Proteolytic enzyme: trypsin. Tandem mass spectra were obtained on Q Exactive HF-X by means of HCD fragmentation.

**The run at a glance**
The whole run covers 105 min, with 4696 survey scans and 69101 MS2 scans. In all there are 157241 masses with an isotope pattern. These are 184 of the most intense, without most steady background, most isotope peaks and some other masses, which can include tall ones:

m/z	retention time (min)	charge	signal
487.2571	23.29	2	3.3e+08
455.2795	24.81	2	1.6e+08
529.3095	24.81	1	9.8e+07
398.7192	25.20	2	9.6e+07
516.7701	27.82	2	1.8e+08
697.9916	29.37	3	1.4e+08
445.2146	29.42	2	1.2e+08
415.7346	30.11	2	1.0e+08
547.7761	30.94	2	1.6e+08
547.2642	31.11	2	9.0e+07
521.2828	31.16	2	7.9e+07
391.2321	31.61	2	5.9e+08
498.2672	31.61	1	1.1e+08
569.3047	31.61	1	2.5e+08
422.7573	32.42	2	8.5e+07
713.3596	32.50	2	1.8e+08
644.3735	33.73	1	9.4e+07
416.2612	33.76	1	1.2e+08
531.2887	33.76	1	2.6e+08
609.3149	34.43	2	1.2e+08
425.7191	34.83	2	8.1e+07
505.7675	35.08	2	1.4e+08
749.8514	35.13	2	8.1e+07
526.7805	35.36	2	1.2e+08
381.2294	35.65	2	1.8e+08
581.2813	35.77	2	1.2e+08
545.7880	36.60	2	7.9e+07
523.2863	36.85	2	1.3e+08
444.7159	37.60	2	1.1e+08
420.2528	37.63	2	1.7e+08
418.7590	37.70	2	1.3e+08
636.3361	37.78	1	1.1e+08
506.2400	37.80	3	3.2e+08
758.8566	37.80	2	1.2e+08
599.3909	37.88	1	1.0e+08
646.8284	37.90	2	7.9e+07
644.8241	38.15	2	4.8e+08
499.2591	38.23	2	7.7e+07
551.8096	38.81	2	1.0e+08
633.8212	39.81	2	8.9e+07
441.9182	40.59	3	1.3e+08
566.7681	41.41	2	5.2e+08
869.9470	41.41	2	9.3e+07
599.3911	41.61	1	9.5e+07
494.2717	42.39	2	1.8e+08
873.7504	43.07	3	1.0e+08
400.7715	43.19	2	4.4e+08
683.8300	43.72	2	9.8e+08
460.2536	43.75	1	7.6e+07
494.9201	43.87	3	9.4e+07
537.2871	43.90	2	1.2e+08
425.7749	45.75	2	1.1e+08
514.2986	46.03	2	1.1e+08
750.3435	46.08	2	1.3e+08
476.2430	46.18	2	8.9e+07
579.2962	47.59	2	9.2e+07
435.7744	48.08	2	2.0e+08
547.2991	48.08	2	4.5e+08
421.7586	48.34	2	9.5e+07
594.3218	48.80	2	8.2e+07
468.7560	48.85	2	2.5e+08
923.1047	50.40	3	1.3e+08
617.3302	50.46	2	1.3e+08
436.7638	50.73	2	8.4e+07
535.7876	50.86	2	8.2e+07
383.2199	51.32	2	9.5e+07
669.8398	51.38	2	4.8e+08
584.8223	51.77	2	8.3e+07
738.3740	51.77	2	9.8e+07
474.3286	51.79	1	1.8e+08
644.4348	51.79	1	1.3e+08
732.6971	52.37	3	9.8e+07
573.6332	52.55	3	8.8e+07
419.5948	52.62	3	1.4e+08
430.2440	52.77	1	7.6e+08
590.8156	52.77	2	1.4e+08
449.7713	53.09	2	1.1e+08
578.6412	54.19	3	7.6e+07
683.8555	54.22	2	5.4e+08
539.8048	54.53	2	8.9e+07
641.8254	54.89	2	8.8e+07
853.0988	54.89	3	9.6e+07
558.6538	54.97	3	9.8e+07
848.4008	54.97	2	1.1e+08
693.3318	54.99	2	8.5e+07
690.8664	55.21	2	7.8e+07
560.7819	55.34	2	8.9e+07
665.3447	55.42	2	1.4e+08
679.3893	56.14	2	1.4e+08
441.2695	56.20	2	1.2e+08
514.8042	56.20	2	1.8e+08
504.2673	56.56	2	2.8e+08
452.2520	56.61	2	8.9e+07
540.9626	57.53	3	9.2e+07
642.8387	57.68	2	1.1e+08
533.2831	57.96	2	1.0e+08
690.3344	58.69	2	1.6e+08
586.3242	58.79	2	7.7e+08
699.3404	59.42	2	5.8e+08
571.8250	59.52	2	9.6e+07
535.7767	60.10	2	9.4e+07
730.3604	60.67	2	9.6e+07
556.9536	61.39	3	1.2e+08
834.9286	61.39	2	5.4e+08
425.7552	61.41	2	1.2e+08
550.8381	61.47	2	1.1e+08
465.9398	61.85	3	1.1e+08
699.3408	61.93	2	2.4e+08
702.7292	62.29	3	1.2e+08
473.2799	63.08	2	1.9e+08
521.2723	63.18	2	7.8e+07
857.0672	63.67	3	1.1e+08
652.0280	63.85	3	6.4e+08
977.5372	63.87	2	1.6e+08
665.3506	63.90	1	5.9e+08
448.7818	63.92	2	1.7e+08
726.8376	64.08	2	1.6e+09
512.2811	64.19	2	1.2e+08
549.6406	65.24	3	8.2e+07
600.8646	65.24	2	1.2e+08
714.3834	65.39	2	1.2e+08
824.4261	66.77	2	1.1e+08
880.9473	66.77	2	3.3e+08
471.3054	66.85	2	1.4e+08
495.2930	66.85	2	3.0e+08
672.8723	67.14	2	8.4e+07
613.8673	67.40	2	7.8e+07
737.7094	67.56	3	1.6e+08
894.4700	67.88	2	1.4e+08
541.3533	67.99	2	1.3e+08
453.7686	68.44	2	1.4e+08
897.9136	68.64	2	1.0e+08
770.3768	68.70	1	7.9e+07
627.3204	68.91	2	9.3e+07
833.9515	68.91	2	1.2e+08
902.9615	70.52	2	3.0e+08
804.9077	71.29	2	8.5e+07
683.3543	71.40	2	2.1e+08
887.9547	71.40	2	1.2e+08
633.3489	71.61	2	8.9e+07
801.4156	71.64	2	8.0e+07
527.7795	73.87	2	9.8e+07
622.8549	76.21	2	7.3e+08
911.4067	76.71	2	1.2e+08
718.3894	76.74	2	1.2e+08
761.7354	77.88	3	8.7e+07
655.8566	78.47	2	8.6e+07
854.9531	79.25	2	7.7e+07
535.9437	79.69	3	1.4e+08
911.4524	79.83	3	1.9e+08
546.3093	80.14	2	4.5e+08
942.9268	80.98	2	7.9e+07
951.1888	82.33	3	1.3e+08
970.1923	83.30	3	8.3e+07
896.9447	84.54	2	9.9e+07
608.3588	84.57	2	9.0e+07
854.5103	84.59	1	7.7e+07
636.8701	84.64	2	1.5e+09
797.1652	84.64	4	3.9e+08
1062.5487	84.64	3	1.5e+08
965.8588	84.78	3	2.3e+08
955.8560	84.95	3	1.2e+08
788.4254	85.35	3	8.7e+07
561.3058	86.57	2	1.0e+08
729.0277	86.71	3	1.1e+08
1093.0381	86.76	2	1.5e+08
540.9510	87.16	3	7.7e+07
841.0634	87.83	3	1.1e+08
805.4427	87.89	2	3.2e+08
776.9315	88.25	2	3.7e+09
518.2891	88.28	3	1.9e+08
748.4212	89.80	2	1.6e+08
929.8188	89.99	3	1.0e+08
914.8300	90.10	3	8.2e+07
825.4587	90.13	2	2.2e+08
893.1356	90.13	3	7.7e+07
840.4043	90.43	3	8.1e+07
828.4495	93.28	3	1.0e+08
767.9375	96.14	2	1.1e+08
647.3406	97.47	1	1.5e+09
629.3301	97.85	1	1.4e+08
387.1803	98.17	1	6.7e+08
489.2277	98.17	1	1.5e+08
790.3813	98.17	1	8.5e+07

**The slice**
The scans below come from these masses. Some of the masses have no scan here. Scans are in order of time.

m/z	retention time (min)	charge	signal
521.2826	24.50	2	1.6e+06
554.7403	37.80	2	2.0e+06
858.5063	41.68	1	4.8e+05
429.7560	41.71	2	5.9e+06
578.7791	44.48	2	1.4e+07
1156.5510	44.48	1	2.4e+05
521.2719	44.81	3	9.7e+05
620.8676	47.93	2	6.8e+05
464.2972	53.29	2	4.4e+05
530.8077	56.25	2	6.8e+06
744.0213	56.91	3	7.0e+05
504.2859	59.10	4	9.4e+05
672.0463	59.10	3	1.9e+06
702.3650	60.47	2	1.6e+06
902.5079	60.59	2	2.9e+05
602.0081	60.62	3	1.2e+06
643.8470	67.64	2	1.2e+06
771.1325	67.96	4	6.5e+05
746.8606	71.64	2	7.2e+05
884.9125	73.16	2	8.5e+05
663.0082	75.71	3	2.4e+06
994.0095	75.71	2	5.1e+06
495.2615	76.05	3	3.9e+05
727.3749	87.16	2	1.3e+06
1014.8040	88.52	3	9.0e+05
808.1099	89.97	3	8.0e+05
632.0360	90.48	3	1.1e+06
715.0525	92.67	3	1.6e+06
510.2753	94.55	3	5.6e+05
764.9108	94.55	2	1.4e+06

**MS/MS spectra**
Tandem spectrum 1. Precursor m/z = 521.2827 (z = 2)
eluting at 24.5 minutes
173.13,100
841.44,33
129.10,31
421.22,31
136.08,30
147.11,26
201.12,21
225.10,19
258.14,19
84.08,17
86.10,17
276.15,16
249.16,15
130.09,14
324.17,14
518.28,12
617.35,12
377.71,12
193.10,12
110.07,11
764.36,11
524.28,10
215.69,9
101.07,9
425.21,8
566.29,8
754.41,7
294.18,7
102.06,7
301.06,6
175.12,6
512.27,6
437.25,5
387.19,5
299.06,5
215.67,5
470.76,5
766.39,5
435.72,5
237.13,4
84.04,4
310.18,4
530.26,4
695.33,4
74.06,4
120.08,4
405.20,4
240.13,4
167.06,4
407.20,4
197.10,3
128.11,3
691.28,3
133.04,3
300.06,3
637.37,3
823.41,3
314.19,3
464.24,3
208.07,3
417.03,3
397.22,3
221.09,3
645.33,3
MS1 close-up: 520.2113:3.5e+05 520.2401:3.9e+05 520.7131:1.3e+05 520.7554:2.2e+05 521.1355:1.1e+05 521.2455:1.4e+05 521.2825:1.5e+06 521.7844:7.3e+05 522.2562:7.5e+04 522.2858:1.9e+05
Putative IDs: {"TVSHVIEEK": "almost certain"}
Fragment annotation:
147.11  y1 +K
276.15  y2 +E
405.20  y3 +E
518.28  y4 +I
617.35  y5 +V
754.41  y6 +H
377.71  y6(2+)
841.44  y7 +S
421.22  y7(2+)
470.76  y8(2+) +V
201.12  b2 +TV
425.21  b4 +SH
524.28  b5 +V
637.37  b6 +I
129.10  y1-H2O
130.09  y1-NH3
258.14  y2-H2O
387.19  y3-H2O
407.20  b4-H2O
74.06  a1
173.13  a2
397.22  a4
512.27  precursor-H2O(2+)
197.10  int. SH-CO
225.10  int. SH
237.13  int. HV
324.17  int. VSH
437.25  int. SHVI
84.04  imm. E-H2O
84.08  imm. K-NH3
86.10  imm. L/I
102.06  imm. E
110.07  imm. H

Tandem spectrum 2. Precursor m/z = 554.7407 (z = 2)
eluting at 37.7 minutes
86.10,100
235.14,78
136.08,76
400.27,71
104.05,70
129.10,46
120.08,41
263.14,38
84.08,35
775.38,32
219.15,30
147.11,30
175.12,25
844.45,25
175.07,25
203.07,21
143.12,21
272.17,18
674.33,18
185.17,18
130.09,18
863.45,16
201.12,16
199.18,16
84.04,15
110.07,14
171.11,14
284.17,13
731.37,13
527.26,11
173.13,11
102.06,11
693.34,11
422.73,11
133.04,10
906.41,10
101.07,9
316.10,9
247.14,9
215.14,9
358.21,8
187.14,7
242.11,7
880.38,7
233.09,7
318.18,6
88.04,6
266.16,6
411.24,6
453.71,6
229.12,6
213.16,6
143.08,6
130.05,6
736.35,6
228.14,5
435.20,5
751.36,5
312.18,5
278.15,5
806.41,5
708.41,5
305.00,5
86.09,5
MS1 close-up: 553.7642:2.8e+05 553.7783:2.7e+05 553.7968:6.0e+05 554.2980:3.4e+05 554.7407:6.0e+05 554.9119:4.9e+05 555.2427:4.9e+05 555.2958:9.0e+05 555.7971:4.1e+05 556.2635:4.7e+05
Putative IDs: {"DSMTFNEHK": "almost certain"}
Fragment annotation:
147.11  y1 +K
284.17  y2 +H
527.26  y4 +NE
674.33  y5 +F
775.38  y6 +T
906.41  y7 +M
453.71  y7(2+)
203.07  b2 +DS
129.10  y1-H2O
130.09  y1-NH3
266.16  y2-H2O
316.10  b3-H2O
88.04  a1
175.07  a2
84.04  imm. E-H2O
84.08  imm. K-NH3
102.06  imm. E
104.05  imm. M
110.07  imm. H
120.08  imm. F

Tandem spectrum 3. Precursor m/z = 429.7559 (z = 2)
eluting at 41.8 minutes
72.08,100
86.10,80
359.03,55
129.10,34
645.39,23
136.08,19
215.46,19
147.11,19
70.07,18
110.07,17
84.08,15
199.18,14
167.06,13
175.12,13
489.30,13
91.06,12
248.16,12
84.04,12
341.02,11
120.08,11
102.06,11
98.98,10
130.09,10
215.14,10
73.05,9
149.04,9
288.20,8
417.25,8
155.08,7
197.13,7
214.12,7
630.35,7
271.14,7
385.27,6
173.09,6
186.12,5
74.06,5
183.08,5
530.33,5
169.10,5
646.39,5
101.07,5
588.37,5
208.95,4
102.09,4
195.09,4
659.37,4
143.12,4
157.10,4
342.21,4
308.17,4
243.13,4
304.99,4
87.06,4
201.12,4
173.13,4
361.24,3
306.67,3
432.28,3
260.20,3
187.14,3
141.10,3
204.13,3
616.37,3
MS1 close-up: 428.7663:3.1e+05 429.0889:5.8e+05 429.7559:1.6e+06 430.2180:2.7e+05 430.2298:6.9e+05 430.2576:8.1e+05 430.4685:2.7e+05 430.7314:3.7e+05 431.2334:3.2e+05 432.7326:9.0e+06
Putative IDs: {"GGVGVGALTK": "almost certain"}
Fragment annotation:
147.11  y1 +K
248.16  y2 +T
361.24  y3 +L
432.28  y4 +A
489.30  y5 +G
588.37  y6 +V
645.39  y7 +G
214.12  b3 +GGV
271.14  b4 +G
129.10  y1-H2O
130.09  y1-NH3
87.06  a2
186.12  a3
72.08  imm. V
74.06  imm. T
84.08  imm. K-NH3
86.10  imm. L/I

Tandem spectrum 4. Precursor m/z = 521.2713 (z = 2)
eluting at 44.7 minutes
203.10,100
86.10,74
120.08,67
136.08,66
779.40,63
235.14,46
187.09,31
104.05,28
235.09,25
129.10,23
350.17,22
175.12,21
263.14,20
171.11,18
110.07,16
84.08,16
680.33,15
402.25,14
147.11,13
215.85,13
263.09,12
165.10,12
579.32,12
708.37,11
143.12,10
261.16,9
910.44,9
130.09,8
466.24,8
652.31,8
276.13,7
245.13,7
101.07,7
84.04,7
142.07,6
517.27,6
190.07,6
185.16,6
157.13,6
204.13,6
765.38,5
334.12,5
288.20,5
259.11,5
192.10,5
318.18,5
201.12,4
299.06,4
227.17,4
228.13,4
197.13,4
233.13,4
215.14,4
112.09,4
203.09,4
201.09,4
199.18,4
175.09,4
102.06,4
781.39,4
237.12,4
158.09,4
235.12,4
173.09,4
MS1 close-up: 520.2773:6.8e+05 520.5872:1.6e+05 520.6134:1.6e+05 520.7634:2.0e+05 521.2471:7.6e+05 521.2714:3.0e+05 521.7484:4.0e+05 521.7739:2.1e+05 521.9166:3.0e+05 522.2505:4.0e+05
Putative IDs: no reliable match

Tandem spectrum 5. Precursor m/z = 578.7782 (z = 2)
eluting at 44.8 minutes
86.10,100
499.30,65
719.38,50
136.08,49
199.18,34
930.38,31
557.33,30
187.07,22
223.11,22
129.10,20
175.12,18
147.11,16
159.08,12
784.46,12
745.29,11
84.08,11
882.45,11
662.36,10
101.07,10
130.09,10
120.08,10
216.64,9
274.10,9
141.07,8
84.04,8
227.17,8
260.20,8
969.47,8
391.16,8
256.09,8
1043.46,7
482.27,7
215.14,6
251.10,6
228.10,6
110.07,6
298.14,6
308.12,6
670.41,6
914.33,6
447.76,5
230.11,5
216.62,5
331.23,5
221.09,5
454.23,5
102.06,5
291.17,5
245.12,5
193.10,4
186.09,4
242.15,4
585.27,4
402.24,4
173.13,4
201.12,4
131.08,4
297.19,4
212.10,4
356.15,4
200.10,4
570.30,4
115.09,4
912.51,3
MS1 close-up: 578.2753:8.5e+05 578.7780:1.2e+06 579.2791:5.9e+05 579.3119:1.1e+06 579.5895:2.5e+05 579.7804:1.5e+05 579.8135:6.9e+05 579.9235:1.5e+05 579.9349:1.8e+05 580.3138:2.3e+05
Putative IDs: {"ADSYGYPGGLR as its M+1 isotope": "almost certain"}
Fragment annotation:
175.12  y1 +R
402.24  y4 +GGL
499.30  y5 +P
662.36  y6 +Y
719.38  y7 +G
882.45  y8 +Y
969.47  y9 +S
187.07  b2 +AD
274.10  b3 +S
482.27  y5-NH3
256.09  b3-H2O
159.08  a2
193.10  int. YG-CO
212.10  int. PGG
221.09  int. YG
223.11  int. SY-CO
251.10  int. SY
308.12  int. SYG
86.10  imm. L/I
136.08  imm. Y

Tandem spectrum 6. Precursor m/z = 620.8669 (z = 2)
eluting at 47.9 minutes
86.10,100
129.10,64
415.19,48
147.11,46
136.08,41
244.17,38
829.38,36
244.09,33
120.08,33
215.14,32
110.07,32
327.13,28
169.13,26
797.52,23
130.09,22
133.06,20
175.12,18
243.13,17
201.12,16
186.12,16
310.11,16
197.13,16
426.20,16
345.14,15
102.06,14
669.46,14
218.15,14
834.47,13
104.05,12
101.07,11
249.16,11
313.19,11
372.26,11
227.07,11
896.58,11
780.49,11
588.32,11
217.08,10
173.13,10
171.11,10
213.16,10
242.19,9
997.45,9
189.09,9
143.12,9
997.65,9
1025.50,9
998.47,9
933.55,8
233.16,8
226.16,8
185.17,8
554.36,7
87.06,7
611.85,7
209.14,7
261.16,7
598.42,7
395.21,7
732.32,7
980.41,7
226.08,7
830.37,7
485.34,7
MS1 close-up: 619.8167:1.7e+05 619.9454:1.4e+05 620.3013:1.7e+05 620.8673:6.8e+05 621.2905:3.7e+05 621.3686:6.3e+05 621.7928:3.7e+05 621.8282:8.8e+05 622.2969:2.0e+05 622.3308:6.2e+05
Putative IDs: {"N[Deamidated]QTVQAILKPK": "more likely than not", "NQ[Deamidated]TVQAILKPK": "less likely"}
Fragment annotation (best match):
147.11  y1 +K
244.17  y2 +P
372.26  y3 +K
485.34  y4 +L
598.42  y5 +I
669.46  y6 +A
797.52  y7 +Q
896.58  y8 +V
244.09  b2 +N[Deamidated]Q
345.14  b3 +T
129.10  y1-H2O
130.09  y1-NH3
226.16  y2-H2O
780.49  y7-NH3
226.08  b2-H2O
227.07  b2-NH3
327.13  b3-H2O
426.20  b4-H2O
611.85  precursor-H2O(2+)
313.19  int. QAI
86.10  imm. L/I
101.07  imm. Q

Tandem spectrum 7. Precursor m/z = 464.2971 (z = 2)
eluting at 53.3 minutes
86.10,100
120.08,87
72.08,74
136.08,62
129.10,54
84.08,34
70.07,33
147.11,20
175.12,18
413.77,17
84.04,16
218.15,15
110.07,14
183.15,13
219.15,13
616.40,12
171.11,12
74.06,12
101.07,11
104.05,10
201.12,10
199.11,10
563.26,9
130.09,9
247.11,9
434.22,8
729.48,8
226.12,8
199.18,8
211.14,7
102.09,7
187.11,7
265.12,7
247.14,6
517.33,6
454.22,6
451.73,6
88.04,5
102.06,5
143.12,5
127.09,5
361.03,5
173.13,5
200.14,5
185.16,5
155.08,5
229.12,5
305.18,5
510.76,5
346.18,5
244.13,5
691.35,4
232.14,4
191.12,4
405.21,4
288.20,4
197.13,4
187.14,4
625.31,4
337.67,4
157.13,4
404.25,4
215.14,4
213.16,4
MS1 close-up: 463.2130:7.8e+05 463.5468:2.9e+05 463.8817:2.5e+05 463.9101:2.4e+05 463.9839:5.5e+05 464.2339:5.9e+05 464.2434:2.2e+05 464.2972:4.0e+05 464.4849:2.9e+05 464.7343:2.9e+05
Putative IDs: {"TPIVLVGTK": "highly likely"}
Fragment annotation:
147.11  y1 +K
305.18  y3 +GT
404.25  y4 +V
517.33  y5 +L
616.40  y6 +V
729.48  y7 +I
413.77  y8(2+) +P
199.11  b2 +TP
129.10  y1-H2O
130.09  y1-NH3
74.06  a1
171.11  a2
70.07  imm. P
72.08  imm. V
84.08  imm. K-NH3
86.10  imm. L/I

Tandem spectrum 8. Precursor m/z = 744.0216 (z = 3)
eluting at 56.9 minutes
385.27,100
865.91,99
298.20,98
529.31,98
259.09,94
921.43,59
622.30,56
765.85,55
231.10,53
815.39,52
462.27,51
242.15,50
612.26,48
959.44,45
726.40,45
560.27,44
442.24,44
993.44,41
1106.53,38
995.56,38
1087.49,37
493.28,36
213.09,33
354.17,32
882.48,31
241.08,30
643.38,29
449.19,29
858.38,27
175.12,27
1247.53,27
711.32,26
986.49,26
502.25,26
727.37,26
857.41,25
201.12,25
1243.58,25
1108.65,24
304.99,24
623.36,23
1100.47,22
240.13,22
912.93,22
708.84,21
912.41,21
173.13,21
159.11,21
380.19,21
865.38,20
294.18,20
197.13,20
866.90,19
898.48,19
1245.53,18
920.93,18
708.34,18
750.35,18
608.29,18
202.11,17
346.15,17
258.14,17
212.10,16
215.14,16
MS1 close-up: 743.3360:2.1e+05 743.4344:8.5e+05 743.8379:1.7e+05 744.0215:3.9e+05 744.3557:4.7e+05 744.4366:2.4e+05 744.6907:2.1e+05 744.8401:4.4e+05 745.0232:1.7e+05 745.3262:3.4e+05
Putative IDs: {"EELQTVDATHLQDQC[Carbamidomethyl]PAFK": "almost certain"}
Fragment annotation:
294.18  y2 +FK
462.27  y4 +PA
622.30  y5 +C[Carbamidomethyl]
750.35  y6 +Q
865.38  y7 +D
993.44  y8 +Q
1106.53  y9 +L
1243.58  y10 +H
708.34  y12(2+) +AT
765.85  y13(2+) +D
865.91  y15(2+) +TV
986.49  y17(2+) +LQ
259.09  b2 +EE
815.39  b7
857.41  y15-NH3(2+)
920.93  y16-H2O(2+)
921.43  y16-NH3(2+)
241.08  b2-H2O
354.17  b3-H2O
231.10  a2

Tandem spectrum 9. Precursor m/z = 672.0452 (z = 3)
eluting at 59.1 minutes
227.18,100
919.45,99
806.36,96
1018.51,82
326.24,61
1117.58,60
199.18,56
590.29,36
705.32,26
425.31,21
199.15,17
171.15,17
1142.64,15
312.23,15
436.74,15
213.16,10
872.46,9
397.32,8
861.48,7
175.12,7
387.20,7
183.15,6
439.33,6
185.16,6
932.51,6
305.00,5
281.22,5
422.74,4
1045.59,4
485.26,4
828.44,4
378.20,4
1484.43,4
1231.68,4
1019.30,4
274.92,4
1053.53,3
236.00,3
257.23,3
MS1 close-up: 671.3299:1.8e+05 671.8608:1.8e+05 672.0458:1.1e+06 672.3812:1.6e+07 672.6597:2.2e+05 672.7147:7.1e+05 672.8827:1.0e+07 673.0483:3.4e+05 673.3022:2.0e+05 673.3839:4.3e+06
Putative IDs: {"HIGLHSQVPIASTALTVNR": "highly likely"}
Fragment annotation:
175.12  y1 +R
861.48  y8
932.51  y9 +A
1045.59  y10 +I
1142.64  y11 +P
387.20  b7(2+)
872.46  b8 +V
436.74  b8(2+)
485.26  b9(2+) +P
378.20  b7-H2O(2+)

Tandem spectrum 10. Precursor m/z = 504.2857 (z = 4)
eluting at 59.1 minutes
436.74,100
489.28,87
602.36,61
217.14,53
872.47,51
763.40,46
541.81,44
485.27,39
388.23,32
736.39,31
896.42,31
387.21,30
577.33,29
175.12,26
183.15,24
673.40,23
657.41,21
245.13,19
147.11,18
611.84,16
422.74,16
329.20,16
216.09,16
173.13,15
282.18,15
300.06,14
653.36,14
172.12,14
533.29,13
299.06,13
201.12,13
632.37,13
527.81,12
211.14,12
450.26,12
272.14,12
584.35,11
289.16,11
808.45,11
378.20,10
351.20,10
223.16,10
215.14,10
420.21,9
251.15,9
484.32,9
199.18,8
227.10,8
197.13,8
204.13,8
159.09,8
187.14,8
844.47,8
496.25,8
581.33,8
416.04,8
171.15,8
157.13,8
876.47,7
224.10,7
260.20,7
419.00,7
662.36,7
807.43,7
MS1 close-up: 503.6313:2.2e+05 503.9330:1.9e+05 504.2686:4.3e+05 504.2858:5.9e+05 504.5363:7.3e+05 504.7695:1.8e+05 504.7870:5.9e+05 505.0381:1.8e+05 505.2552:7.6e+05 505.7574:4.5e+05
Same neutral mass as scan 9, at another charge and at about the same time. The peaks in common include scan 9's b7(2+), b8, b8(2+), b9(2+) and y1.
Putative IDs: {"HIGLHSQVPIASTALTVNR": "almost certain"}
Fragment annotation:
175.12  y1 +R
289.16  y2 +N
388.23  y3 +V
489.28  y4 +T
602.36  y5 +L
673.40  y6 +A
251.15  b2 +HI
387.21  b7(2+)
872.47  b8 +V
436.74  b8(2+)
485.27  b9(2+) +P
541.81  b10(2+) +I
577.33  b11(2+) +A
272.14  y2-NH3
584.35  y5-H2O
378.20  b7-H2O(2+)
533.29  b10-NH3(2+)
611.84  b12-H2O(2+)
662.36  b13-H2O(2+)
223.16  a2
844.47  a8
173.13  int. TV-CO
183.15  int. PI-CO
187.14  int. LT-CO
197.13  int. VP
201.12  int. TV
211.14  int. PI
215.14  int. LT
282.18  int. PIA

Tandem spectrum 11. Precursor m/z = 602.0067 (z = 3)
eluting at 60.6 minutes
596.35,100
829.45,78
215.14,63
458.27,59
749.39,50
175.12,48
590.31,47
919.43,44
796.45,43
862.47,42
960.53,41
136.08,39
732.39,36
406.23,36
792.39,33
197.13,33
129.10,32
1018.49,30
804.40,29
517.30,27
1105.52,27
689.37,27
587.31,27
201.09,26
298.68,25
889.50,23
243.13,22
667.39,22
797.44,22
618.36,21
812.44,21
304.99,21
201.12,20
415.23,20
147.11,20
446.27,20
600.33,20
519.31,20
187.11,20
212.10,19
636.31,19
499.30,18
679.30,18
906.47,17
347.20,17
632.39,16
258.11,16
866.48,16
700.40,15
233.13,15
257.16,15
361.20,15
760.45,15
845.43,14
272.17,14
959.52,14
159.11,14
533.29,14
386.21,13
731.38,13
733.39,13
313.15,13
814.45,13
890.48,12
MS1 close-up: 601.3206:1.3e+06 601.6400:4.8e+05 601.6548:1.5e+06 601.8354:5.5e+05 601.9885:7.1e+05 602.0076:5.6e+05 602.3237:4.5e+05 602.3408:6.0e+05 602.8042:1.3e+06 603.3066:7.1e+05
Putative IDs: {"ELQHQLILPNTAVTAR": "almost certain"}
Fragment annotation:
175.12  y1 +R
347.20  y3 +TA
446.27  y4 +V
517.30  y5 +A
618.36  y6 +T
732.39  y7 +N
829.45  y8 +P
415.23  y8(2+)
243.13  b2 +EL
636.31  b5 +QHQ
749.39  b6 +L
862.47  b7 +I
499.30  y5-H2O
406.23  y8-H2O(2+)
519.31  y10-H2O(2+)
731.38  b6-H2O
215.14  a2
Probably co-isolated: SEEHPVLLTEAPINPR, charge 3, m/z 601.32; its peaks: y2 272.17, y3 386.21, y5 596.35, y6 667.39, b6 679.30, b7 792.39

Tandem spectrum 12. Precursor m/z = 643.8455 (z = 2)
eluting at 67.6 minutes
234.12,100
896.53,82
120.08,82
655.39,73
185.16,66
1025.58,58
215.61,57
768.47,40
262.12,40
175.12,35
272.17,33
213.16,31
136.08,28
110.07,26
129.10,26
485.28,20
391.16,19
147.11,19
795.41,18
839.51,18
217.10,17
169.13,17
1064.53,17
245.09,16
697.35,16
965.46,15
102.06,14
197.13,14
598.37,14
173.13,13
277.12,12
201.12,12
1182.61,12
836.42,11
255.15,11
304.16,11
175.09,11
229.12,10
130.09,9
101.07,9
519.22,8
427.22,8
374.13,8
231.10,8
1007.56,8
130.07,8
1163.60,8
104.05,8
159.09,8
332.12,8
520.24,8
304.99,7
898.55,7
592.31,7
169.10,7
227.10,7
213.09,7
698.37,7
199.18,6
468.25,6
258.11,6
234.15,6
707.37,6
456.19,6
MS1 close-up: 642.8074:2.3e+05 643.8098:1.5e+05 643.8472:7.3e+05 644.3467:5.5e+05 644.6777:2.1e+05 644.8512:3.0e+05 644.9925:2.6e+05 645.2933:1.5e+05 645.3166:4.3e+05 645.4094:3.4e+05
Putative IDs: none found

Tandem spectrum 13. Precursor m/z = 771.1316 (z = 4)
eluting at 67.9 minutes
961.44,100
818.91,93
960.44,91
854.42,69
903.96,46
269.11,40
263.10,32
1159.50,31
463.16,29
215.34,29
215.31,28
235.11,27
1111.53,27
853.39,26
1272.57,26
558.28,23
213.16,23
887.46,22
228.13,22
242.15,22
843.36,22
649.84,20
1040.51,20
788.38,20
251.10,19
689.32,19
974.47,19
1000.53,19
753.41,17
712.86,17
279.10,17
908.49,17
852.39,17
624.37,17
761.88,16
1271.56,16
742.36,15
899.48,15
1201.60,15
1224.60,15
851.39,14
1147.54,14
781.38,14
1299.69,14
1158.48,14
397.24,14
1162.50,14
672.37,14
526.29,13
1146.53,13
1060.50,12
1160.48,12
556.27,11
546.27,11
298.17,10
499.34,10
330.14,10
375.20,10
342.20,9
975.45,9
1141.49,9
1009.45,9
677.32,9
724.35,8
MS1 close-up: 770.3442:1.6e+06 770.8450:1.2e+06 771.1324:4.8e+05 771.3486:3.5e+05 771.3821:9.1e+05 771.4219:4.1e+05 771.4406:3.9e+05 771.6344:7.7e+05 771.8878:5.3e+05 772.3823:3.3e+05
Putative IDs: {"VIETDPSPYC[Carbamidomethyl]IVAPDTVIHC[Carbamidomethyl]EGEPVKR": "almost certain"}
Fragment annotation:
499.34  y4
974.47  y8
1111.53  y9 +H
556.27  y9(2+)
1224.60  y10 +I
712.86  y12(2+) +TV
818.91  y14(2+) +PD
546.27  y14(3+)
854.42  y15(2+) +A
903.96  y16(2+) +V
1040.51  y18(2+) +C[Carbamidomethyl]I
213.16  b2 +VI
342.20  b3 +E
558.28  b5 +TD
742.36  b7 +PS
1162.50  b10 +PYC[Carbamidomethyl]
761.88  y13-NH3(2+)
724.35  b7-H2O

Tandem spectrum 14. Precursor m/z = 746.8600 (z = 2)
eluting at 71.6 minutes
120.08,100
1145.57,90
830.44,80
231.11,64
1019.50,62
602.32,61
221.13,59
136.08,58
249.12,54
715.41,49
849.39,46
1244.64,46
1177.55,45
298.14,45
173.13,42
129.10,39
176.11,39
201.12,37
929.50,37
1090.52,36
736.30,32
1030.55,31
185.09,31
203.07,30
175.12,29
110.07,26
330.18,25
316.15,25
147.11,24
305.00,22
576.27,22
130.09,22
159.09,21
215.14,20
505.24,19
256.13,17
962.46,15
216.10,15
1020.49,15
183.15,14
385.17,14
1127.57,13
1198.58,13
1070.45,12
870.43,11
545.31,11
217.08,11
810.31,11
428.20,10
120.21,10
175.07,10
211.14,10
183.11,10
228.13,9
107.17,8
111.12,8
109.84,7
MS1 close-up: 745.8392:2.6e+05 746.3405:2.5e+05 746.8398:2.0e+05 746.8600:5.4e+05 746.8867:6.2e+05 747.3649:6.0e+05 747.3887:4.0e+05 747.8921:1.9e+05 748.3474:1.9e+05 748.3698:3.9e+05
Putative IDs: {"DSLSAGIIC[Carbamidomethyl]AGWDK": "almost certain"}
Fragment annotation:
147.11  y1 +K
505.24  y4 +GWD
576.27  y5 +A
736.30  y6 +C[Carbamidomethyl]
849.39  y7 +I
962.46  y8 +I
1019.50  y9 +G
1090.52  y10 +A
1177.55  y11 +S
203.07  b2 +DS
316.15  b3 +L
129.10  y1-H2O
130.09  y1-NH3
298.14  b3-H2O
385.17  b4-H2O
175.07  a2
216.10  int. SAG
159.09  imm. W
Probably co-isolated: FTVDTVDIGQLER, charge 2, m/z 746.89; its peaks: y1 175.12, b2 249.12, y4 545.31, y5 602.32, y6 715.41, y7 830.44, y8 929.50, y9 1030.55, y10 1145.57, y11 1244.64

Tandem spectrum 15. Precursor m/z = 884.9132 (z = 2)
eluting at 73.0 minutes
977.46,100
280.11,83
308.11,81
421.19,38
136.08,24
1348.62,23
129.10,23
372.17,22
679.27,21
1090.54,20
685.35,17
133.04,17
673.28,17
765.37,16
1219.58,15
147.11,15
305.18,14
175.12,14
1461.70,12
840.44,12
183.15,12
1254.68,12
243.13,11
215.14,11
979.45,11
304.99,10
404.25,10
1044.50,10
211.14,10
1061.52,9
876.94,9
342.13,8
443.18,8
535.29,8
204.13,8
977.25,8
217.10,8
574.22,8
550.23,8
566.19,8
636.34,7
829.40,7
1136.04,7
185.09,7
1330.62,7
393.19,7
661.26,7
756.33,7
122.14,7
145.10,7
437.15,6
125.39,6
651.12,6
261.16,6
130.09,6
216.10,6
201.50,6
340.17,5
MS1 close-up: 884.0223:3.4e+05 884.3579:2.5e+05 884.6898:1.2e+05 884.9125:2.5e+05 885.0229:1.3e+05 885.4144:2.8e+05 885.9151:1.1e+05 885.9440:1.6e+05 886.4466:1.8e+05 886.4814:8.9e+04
Putative IDs: {"C[Carbamidomethyl]FIEEIPDETMVTGK": "almost certain"}
Fragment annotation:
147.11  y1 +K
204.13  y2 +G
305.18  y3 +T
404.25  y4 +V
535.29  y5 +M
636.34  y6 +T
765.37  y7 +E
977.46  y9 +PD
1090.54  y10 +I
1219.58  y11 +E
1348.62  y12 +E
1461.70  y13 +I
308.11  b2 +C[Carbamidomethyl]F
421.19  b3 +I
550.23  b4 +E
679.27  b5 +E
129.10  y1-H2O
130.09  y1-NH3
1330.62  y12-H2O
661.26  b5-H2O
133.04  a1
280.11  a2
393.19  a3
183.15  int. IP-CO
211.14  int. IP
215.14  int. IE-CO
243.13  int. IE
261.16  int. FI
342.13  int. PDE
372.17  int. IEE
443.18  int. PDET
673.28  int. PDETMV

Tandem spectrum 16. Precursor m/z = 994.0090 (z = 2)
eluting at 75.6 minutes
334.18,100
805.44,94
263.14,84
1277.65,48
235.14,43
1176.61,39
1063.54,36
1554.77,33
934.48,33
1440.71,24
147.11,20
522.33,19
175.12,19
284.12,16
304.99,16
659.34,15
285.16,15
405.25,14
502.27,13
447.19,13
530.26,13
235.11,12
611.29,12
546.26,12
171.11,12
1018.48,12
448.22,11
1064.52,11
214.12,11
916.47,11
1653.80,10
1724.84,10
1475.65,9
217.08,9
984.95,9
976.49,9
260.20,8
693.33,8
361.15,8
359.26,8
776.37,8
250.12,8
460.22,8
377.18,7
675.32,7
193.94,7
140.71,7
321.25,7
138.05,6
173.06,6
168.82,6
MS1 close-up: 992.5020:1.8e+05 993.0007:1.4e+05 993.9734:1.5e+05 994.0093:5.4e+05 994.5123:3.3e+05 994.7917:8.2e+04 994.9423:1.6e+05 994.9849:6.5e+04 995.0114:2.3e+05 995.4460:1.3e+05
Putative IDs: {"VYAVNYTLEEPGEYVLK": "almost certain"}
Fragment annotation:
147.11  y1 +K
260.20  y2 +L
359.26  y3 +V
522.33  y4 +Y
805.44  y7 +PGE
934.48  y8 +E
1063.54  y9 +E
1176.61  y10 +L
1277.65  y11 +T
1440.71  y12 +Y
1554.77  y13 +N
263.14  b2 +VY
334.18  b3 +A
916.47  y8-H2O
530.26  b5-NH3
693.33  b6-NH3
235.14  a2
171.11  int. AV
214.12  int. VN
235.11  int. YA
284.12  int. EPG
285.16  int. AVN
377.18  int. VNY
447.19  int. PGEY
448.22  int. YAVN
546.26  int. PGEYV
659.34  int. PGEYVL

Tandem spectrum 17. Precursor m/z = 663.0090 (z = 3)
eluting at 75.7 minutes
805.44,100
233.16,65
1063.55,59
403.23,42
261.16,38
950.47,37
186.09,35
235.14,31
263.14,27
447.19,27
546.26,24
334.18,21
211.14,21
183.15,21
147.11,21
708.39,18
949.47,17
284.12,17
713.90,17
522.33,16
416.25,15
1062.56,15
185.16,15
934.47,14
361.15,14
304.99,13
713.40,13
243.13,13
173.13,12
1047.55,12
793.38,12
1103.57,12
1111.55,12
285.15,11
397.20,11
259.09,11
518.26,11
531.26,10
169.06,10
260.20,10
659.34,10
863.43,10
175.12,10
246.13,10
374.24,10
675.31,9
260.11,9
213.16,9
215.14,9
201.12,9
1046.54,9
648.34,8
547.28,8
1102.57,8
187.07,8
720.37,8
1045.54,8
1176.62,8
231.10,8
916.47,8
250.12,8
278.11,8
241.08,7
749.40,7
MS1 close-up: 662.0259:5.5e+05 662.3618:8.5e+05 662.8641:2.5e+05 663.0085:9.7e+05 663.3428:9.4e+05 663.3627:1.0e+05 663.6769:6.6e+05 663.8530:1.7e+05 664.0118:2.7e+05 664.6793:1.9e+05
The same neutral mass as scan 16, in a different charge state and at about the same time. The peaks in common include scan 16's b2, b3, y1, y2, y4, y7, y8 and y10.
Putative IDs: {"VYAVNYTLEEPGEYVLK": "almost certain"}
Fragment annotation:
147.11  y1 +K
260.20  y2 +L
522.33  y4 +YV
708.39  y6 +GE
805.44  y7 +P
403.23  y7(2+)
934.47  y8 +E
1176.62  y10 +LE
263.14  b2 +VY
334.18  b3 +A
547.28  b5 +VN
916.47  y8-H2O
793.38  b7-H2O
235.14  a2
284.12  int. EPG
285.15  int. AVN
447.19  int. PGEY
546.26  int. PGEYV
659.34  int. PGEYVL

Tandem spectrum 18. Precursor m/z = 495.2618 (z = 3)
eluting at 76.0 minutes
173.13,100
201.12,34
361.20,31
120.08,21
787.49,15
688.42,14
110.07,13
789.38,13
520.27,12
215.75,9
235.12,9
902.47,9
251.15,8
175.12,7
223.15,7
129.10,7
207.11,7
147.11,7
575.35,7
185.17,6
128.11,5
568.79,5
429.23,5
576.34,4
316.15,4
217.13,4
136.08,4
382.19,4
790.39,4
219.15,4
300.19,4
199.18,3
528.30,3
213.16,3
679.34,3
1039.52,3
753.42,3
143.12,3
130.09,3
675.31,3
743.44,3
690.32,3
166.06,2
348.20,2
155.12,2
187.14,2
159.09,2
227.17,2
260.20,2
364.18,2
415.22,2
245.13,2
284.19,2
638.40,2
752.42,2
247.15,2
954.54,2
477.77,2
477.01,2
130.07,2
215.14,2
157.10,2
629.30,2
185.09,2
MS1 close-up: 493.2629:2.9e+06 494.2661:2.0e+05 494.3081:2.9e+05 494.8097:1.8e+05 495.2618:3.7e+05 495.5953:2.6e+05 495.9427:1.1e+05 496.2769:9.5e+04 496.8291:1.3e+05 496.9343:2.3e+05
Putative IDs: {"TVFPHIVDVDWR": "almost certain"}
Fragment annotation:
175.12  y1 +R
361.20  y2 +W
690.32  y5 +DVD
789.38  y6 +V
902.47  y7 +I
1039.52  y8 +H
520.27  y8(2+)
568.79  y9(2+) +P
201.12  b2 +TV
348.20  b6(2+)
173.13  a2
185.17  int. IV-CO
213.16  int. IV
217.13  int. FP-CO
219.15  int. VF-CO
223.15  int. HI-CO
235.12  int. PH
245.13  int. FP
247.15  int. VF
251.15  int. HI
382.19  int. FPH
110.07  imm. H
120.08  imm. F
159.09  imm. W

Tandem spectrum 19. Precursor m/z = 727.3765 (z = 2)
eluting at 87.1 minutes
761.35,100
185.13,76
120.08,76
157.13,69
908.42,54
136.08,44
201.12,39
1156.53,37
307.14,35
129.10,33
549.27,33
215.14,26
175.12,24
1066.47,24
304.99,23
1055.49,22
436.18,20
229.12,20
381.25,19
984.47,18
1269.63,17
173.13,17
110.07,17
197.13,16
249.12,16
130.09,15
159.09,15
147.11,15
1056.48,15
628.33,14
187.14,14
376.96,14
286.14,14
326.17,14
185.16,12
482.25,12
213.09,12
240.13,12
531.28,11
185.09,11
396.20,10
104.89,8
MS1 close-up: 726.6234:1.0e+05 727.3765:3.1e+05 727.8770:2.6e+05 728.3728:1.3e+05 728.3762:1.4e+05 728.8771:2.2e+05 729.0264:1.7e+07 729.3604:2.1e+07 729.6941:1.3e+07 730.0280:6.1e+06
Putative IDs: {"AIITFFPDIEC[Carbamidomethyl]K": "almost certain"}
Fragment annotation:
147.11  y1 +K
307.14  y2 +C[Carbamidomethyl]
436.18  y3 +E
549.27  y4 +I
761.35  y6 +PD
908.42  y7 +F
1055.49  y8 +F
1156.53  y9 +T
1269.63  y10 +I
185.13  b2 +AI
129.10  y1-H2O
130.09  y1-NH3
381.25  b4-H2O
157.13  a2
185.09  int. PD-CO
187.14  int. IT-CO
197.13  int. IT-H2O
201.12  int. DI-CO
213.09  int. PD
215.14  int. IT
229.12  int. DI
249.12  int. TF
326.17  int. PDI
120.08  imm. F

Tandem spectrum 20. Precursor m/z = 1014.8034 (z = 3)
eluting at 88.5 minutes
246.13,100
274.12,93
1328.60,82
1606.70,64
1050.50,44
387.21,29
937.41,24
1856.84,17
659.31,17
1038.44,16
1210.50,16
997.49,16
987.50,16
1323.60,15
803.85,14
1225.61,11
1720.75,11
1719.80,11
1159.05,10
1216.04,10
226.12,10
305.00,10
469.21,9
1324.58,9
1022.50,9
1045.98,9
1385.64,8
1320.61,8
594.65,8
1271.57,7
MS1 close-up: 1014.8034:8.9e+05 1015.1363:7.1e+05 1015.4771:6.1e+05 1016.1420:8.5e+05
Putative IDs: {"C[Carbamidomethyl]LIPQNEVTMHLPAN[Deamidated]IGDYTDFYSSR": "highly likely"}
Fragment annotation:
659.31  y5
1038.44  y8 +YTD
1210.50  y10 +GD
1606.70  y14
803.85  y14(2+)
1856.84  y16 +HL
1216.04  y21(2+)
1328.60  y23(2+) +PQ
274.12  b2 +C[Carbamidomethyl]L
387.21  b3 +I
1323.60  b11
1719.80  b15
1271.57  y22-NH3(2+)
246.13  a2
226.12  int. PQ

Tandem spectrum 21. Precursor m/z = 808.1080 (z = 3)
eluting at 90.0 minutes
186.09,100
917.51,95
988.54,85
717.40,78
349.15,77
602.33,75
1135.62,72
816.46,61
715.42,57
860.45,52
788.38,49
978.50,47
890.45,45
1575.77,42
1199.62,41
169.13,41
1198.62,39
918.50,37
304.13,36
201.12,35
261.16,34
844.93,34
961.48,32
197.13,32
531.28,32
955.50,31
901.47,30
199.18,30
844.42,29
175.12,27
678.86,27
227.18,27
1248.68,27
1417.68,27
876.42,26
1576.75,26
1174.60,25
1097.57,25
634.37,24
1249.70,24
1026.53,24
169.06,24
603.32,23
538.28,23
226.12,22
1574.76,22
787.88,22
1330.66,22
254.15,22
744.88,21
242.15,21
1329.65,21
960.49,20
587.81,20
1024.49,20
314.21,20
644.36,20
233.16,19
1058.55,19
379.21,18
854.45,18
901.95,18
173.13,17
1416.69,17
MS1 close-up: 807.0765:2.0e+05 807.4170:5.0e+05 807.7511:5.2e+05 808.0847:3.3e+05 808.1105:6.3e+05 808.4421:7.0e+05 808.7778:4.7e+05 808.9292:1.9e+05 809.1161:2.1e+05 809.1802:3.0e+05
Putative IDs: none found

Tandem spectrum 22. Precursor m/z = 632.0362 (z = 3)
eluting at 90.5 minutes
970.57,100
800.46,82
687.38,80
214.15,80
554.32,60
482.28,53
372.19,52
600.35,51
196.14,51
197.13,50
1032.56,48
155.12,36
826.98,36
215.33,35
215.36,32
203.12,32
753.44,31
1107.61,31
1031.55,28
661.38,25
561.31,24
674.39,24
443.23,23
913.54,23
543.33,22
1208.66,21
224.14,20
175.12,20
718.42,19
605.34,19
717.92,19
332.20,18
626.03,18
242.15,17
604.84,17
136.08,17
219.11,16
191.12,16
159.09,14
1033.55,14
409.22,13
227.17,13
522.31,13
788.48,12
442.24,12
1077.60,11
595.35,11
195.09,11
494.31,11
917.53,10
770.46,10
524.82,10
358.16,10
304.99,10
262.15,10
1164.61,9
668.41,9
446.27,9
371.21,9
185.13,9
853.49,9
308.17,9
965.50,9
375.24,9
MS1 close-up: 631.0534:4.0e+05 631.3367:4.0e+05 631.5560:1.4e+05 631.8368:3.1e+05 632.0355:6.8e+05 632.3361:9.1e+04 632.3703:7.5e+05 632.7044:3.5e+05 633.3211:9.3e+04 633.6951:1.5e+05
Putative IDs: {"QIFAILTHGILSGPALSR": "almost certain"}
Fragment annotation:
175.12  y1 +R
262.15  y2 +S
375.24  y3 +L
446.27  y4 +A
543.33  y5 +P
600.35  y6 +G
687.38  y7 +S
800.46  y8 +L
913.54  y9 +I
970.57  y10 +G
1107.61  y11 +H
554.32  y11(2+)
1208.66  y12 +T
604.84  y12(2+)
661.38  y13(2+) +L
717.92  y14(2+) +I
753.44  y15(2+) +A
826.98  y16(2+) +F
242.15  b2 +QI
224.14  b2-H2O
371.21  b3-H2O
372.19  b3-NH3
442.24  b4-H2O
443.23  b4-NH3
668.41  b6-H2O
482.28  b9-H2O(2+)
1077.60  b10-NH3
595.35  b11-H2O(2+)
214.15  a2
626.03  precursor-H2O(3+)
185.13  int. AI
191.12  int. FA-CO
195.09  int. HG
219.11  int. FA
227.17  int. IL
308.17  int. HGI
332.20  int. IFA
409.22  int. LTHG
605.34  y12(2+) iso1
718.42  y14(2+) iso1

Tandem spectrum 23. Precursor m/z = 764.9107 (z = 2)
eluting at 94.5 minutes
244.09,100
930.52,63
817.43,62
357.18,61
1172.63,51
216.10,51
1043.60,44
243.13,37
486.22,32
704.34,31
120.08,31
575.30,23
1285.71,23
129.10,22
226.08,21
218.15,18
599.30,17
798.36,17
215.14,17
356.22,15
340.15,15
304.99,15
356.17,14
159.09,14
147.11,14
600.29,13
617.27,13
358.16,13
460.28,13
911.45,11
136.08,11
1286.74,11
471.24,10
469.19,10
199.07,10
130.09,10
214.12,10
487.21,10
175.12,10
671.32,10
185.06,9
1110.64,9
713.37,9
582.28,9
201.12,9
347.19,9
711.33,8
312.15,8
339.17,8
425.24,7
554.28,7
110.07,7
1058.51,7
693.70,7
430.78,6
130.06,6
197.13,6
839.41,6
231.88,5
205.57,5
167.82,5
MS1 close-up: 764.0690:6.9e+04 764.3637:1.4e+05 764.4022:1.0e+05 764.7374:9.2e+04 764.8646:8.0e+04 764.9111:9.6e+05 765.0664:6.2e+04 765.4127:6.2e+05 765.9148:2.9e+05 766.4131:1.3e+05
Putative IDs: {"NELELLLEDLEAK": "almost certain"}
Fragment annotation:
147.11  y1 +K
218.15  y2 +A
347.19  y3 +E
460.28  y4 +L
575.30  y5 +D
704.34  y6 +E
817.43  y7 +L
930.52  y8 +L
1043.60  y9 +L
1172.63  y10 +E
1285.71  y11 +L
244.09  b2 +NE
357.18  b3 +L
486.22  b4 +E
599.30  b5 +L
129.10  y1-H2O
130.09  y1-NH3
201.12  y2-NH3
226.08  b2-H2O
339.17  b3-H2O
340.15  b3-NH3
469.19  b4-NH3
582.28  b5-NH3
216.10  a2
215.14  int. EL-CO
243.13  int. EL
356.22  int. LEL
358.16  int. LED
471.24  int. LLED

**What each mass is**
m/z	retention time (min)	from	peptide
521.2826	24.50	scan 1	TVSHVIEEK
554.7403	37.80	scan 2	DSMTFNEHK
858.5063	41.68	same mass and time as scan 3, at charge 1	GGVGVGALTK
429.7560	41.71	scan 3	GGVGVGALTK
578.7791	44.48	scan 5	ADSYGYPGGLR as its M+1 isotope
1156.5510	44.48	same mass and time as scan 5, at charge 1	ADSYGYPGGLR as its M+1 isotope
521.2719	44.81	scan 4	no label
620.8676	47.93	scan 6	N[Deamidated]QTVQAILKPK (site uncertain)
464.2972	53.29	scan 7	TPIVLVGTK
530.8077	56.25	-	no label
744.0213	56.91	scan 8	EELQTVDATHLQDQC[Carbamidomethyl]PAFK
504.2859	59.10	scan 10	HIGLHSQVPIASTALTVNR
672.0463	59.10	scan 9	HIGLHSQVPIASTALTVNR
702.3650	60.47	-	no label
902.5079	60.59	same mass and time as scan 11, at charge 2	ELQHQLILPNTAVTAR
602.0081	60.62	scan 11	ELQHQLILPNTAVTAR
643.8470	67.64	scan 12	no label
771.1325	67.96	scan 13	VIETDPSPYC[Carbamidomethyl]IVAPDTVIHC[Carbamidomethyl]EGEPVKR
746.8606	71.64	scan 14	DSLSAGIIC[Carbamidomethyl]AGWDK
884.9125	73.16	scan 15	C[Carbamidomethyl]FIEEIPDETMVTGK
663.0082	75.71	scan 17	VYAVNYTLEEPGEYVLK
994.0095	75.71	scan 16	VYAVNYTLEEPGEYVLK
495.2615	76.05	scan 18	TVFPHIVDVDWR
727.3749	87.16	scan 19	AIITFFPDIEC[Carbamidomethyl]K
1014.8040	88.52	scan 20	C[Carbamidomethyl]LIPQNEVTMHLPAN[Deamidated]IGDYTDFYSSR
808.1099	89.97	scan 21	no label
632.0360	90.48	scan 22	QIFAILTHGILSGPALSR
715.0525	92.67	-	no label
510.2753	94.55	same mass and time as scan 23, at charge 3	NELELLLEDLEAK
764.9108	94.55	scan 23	NELELLLEDLEAK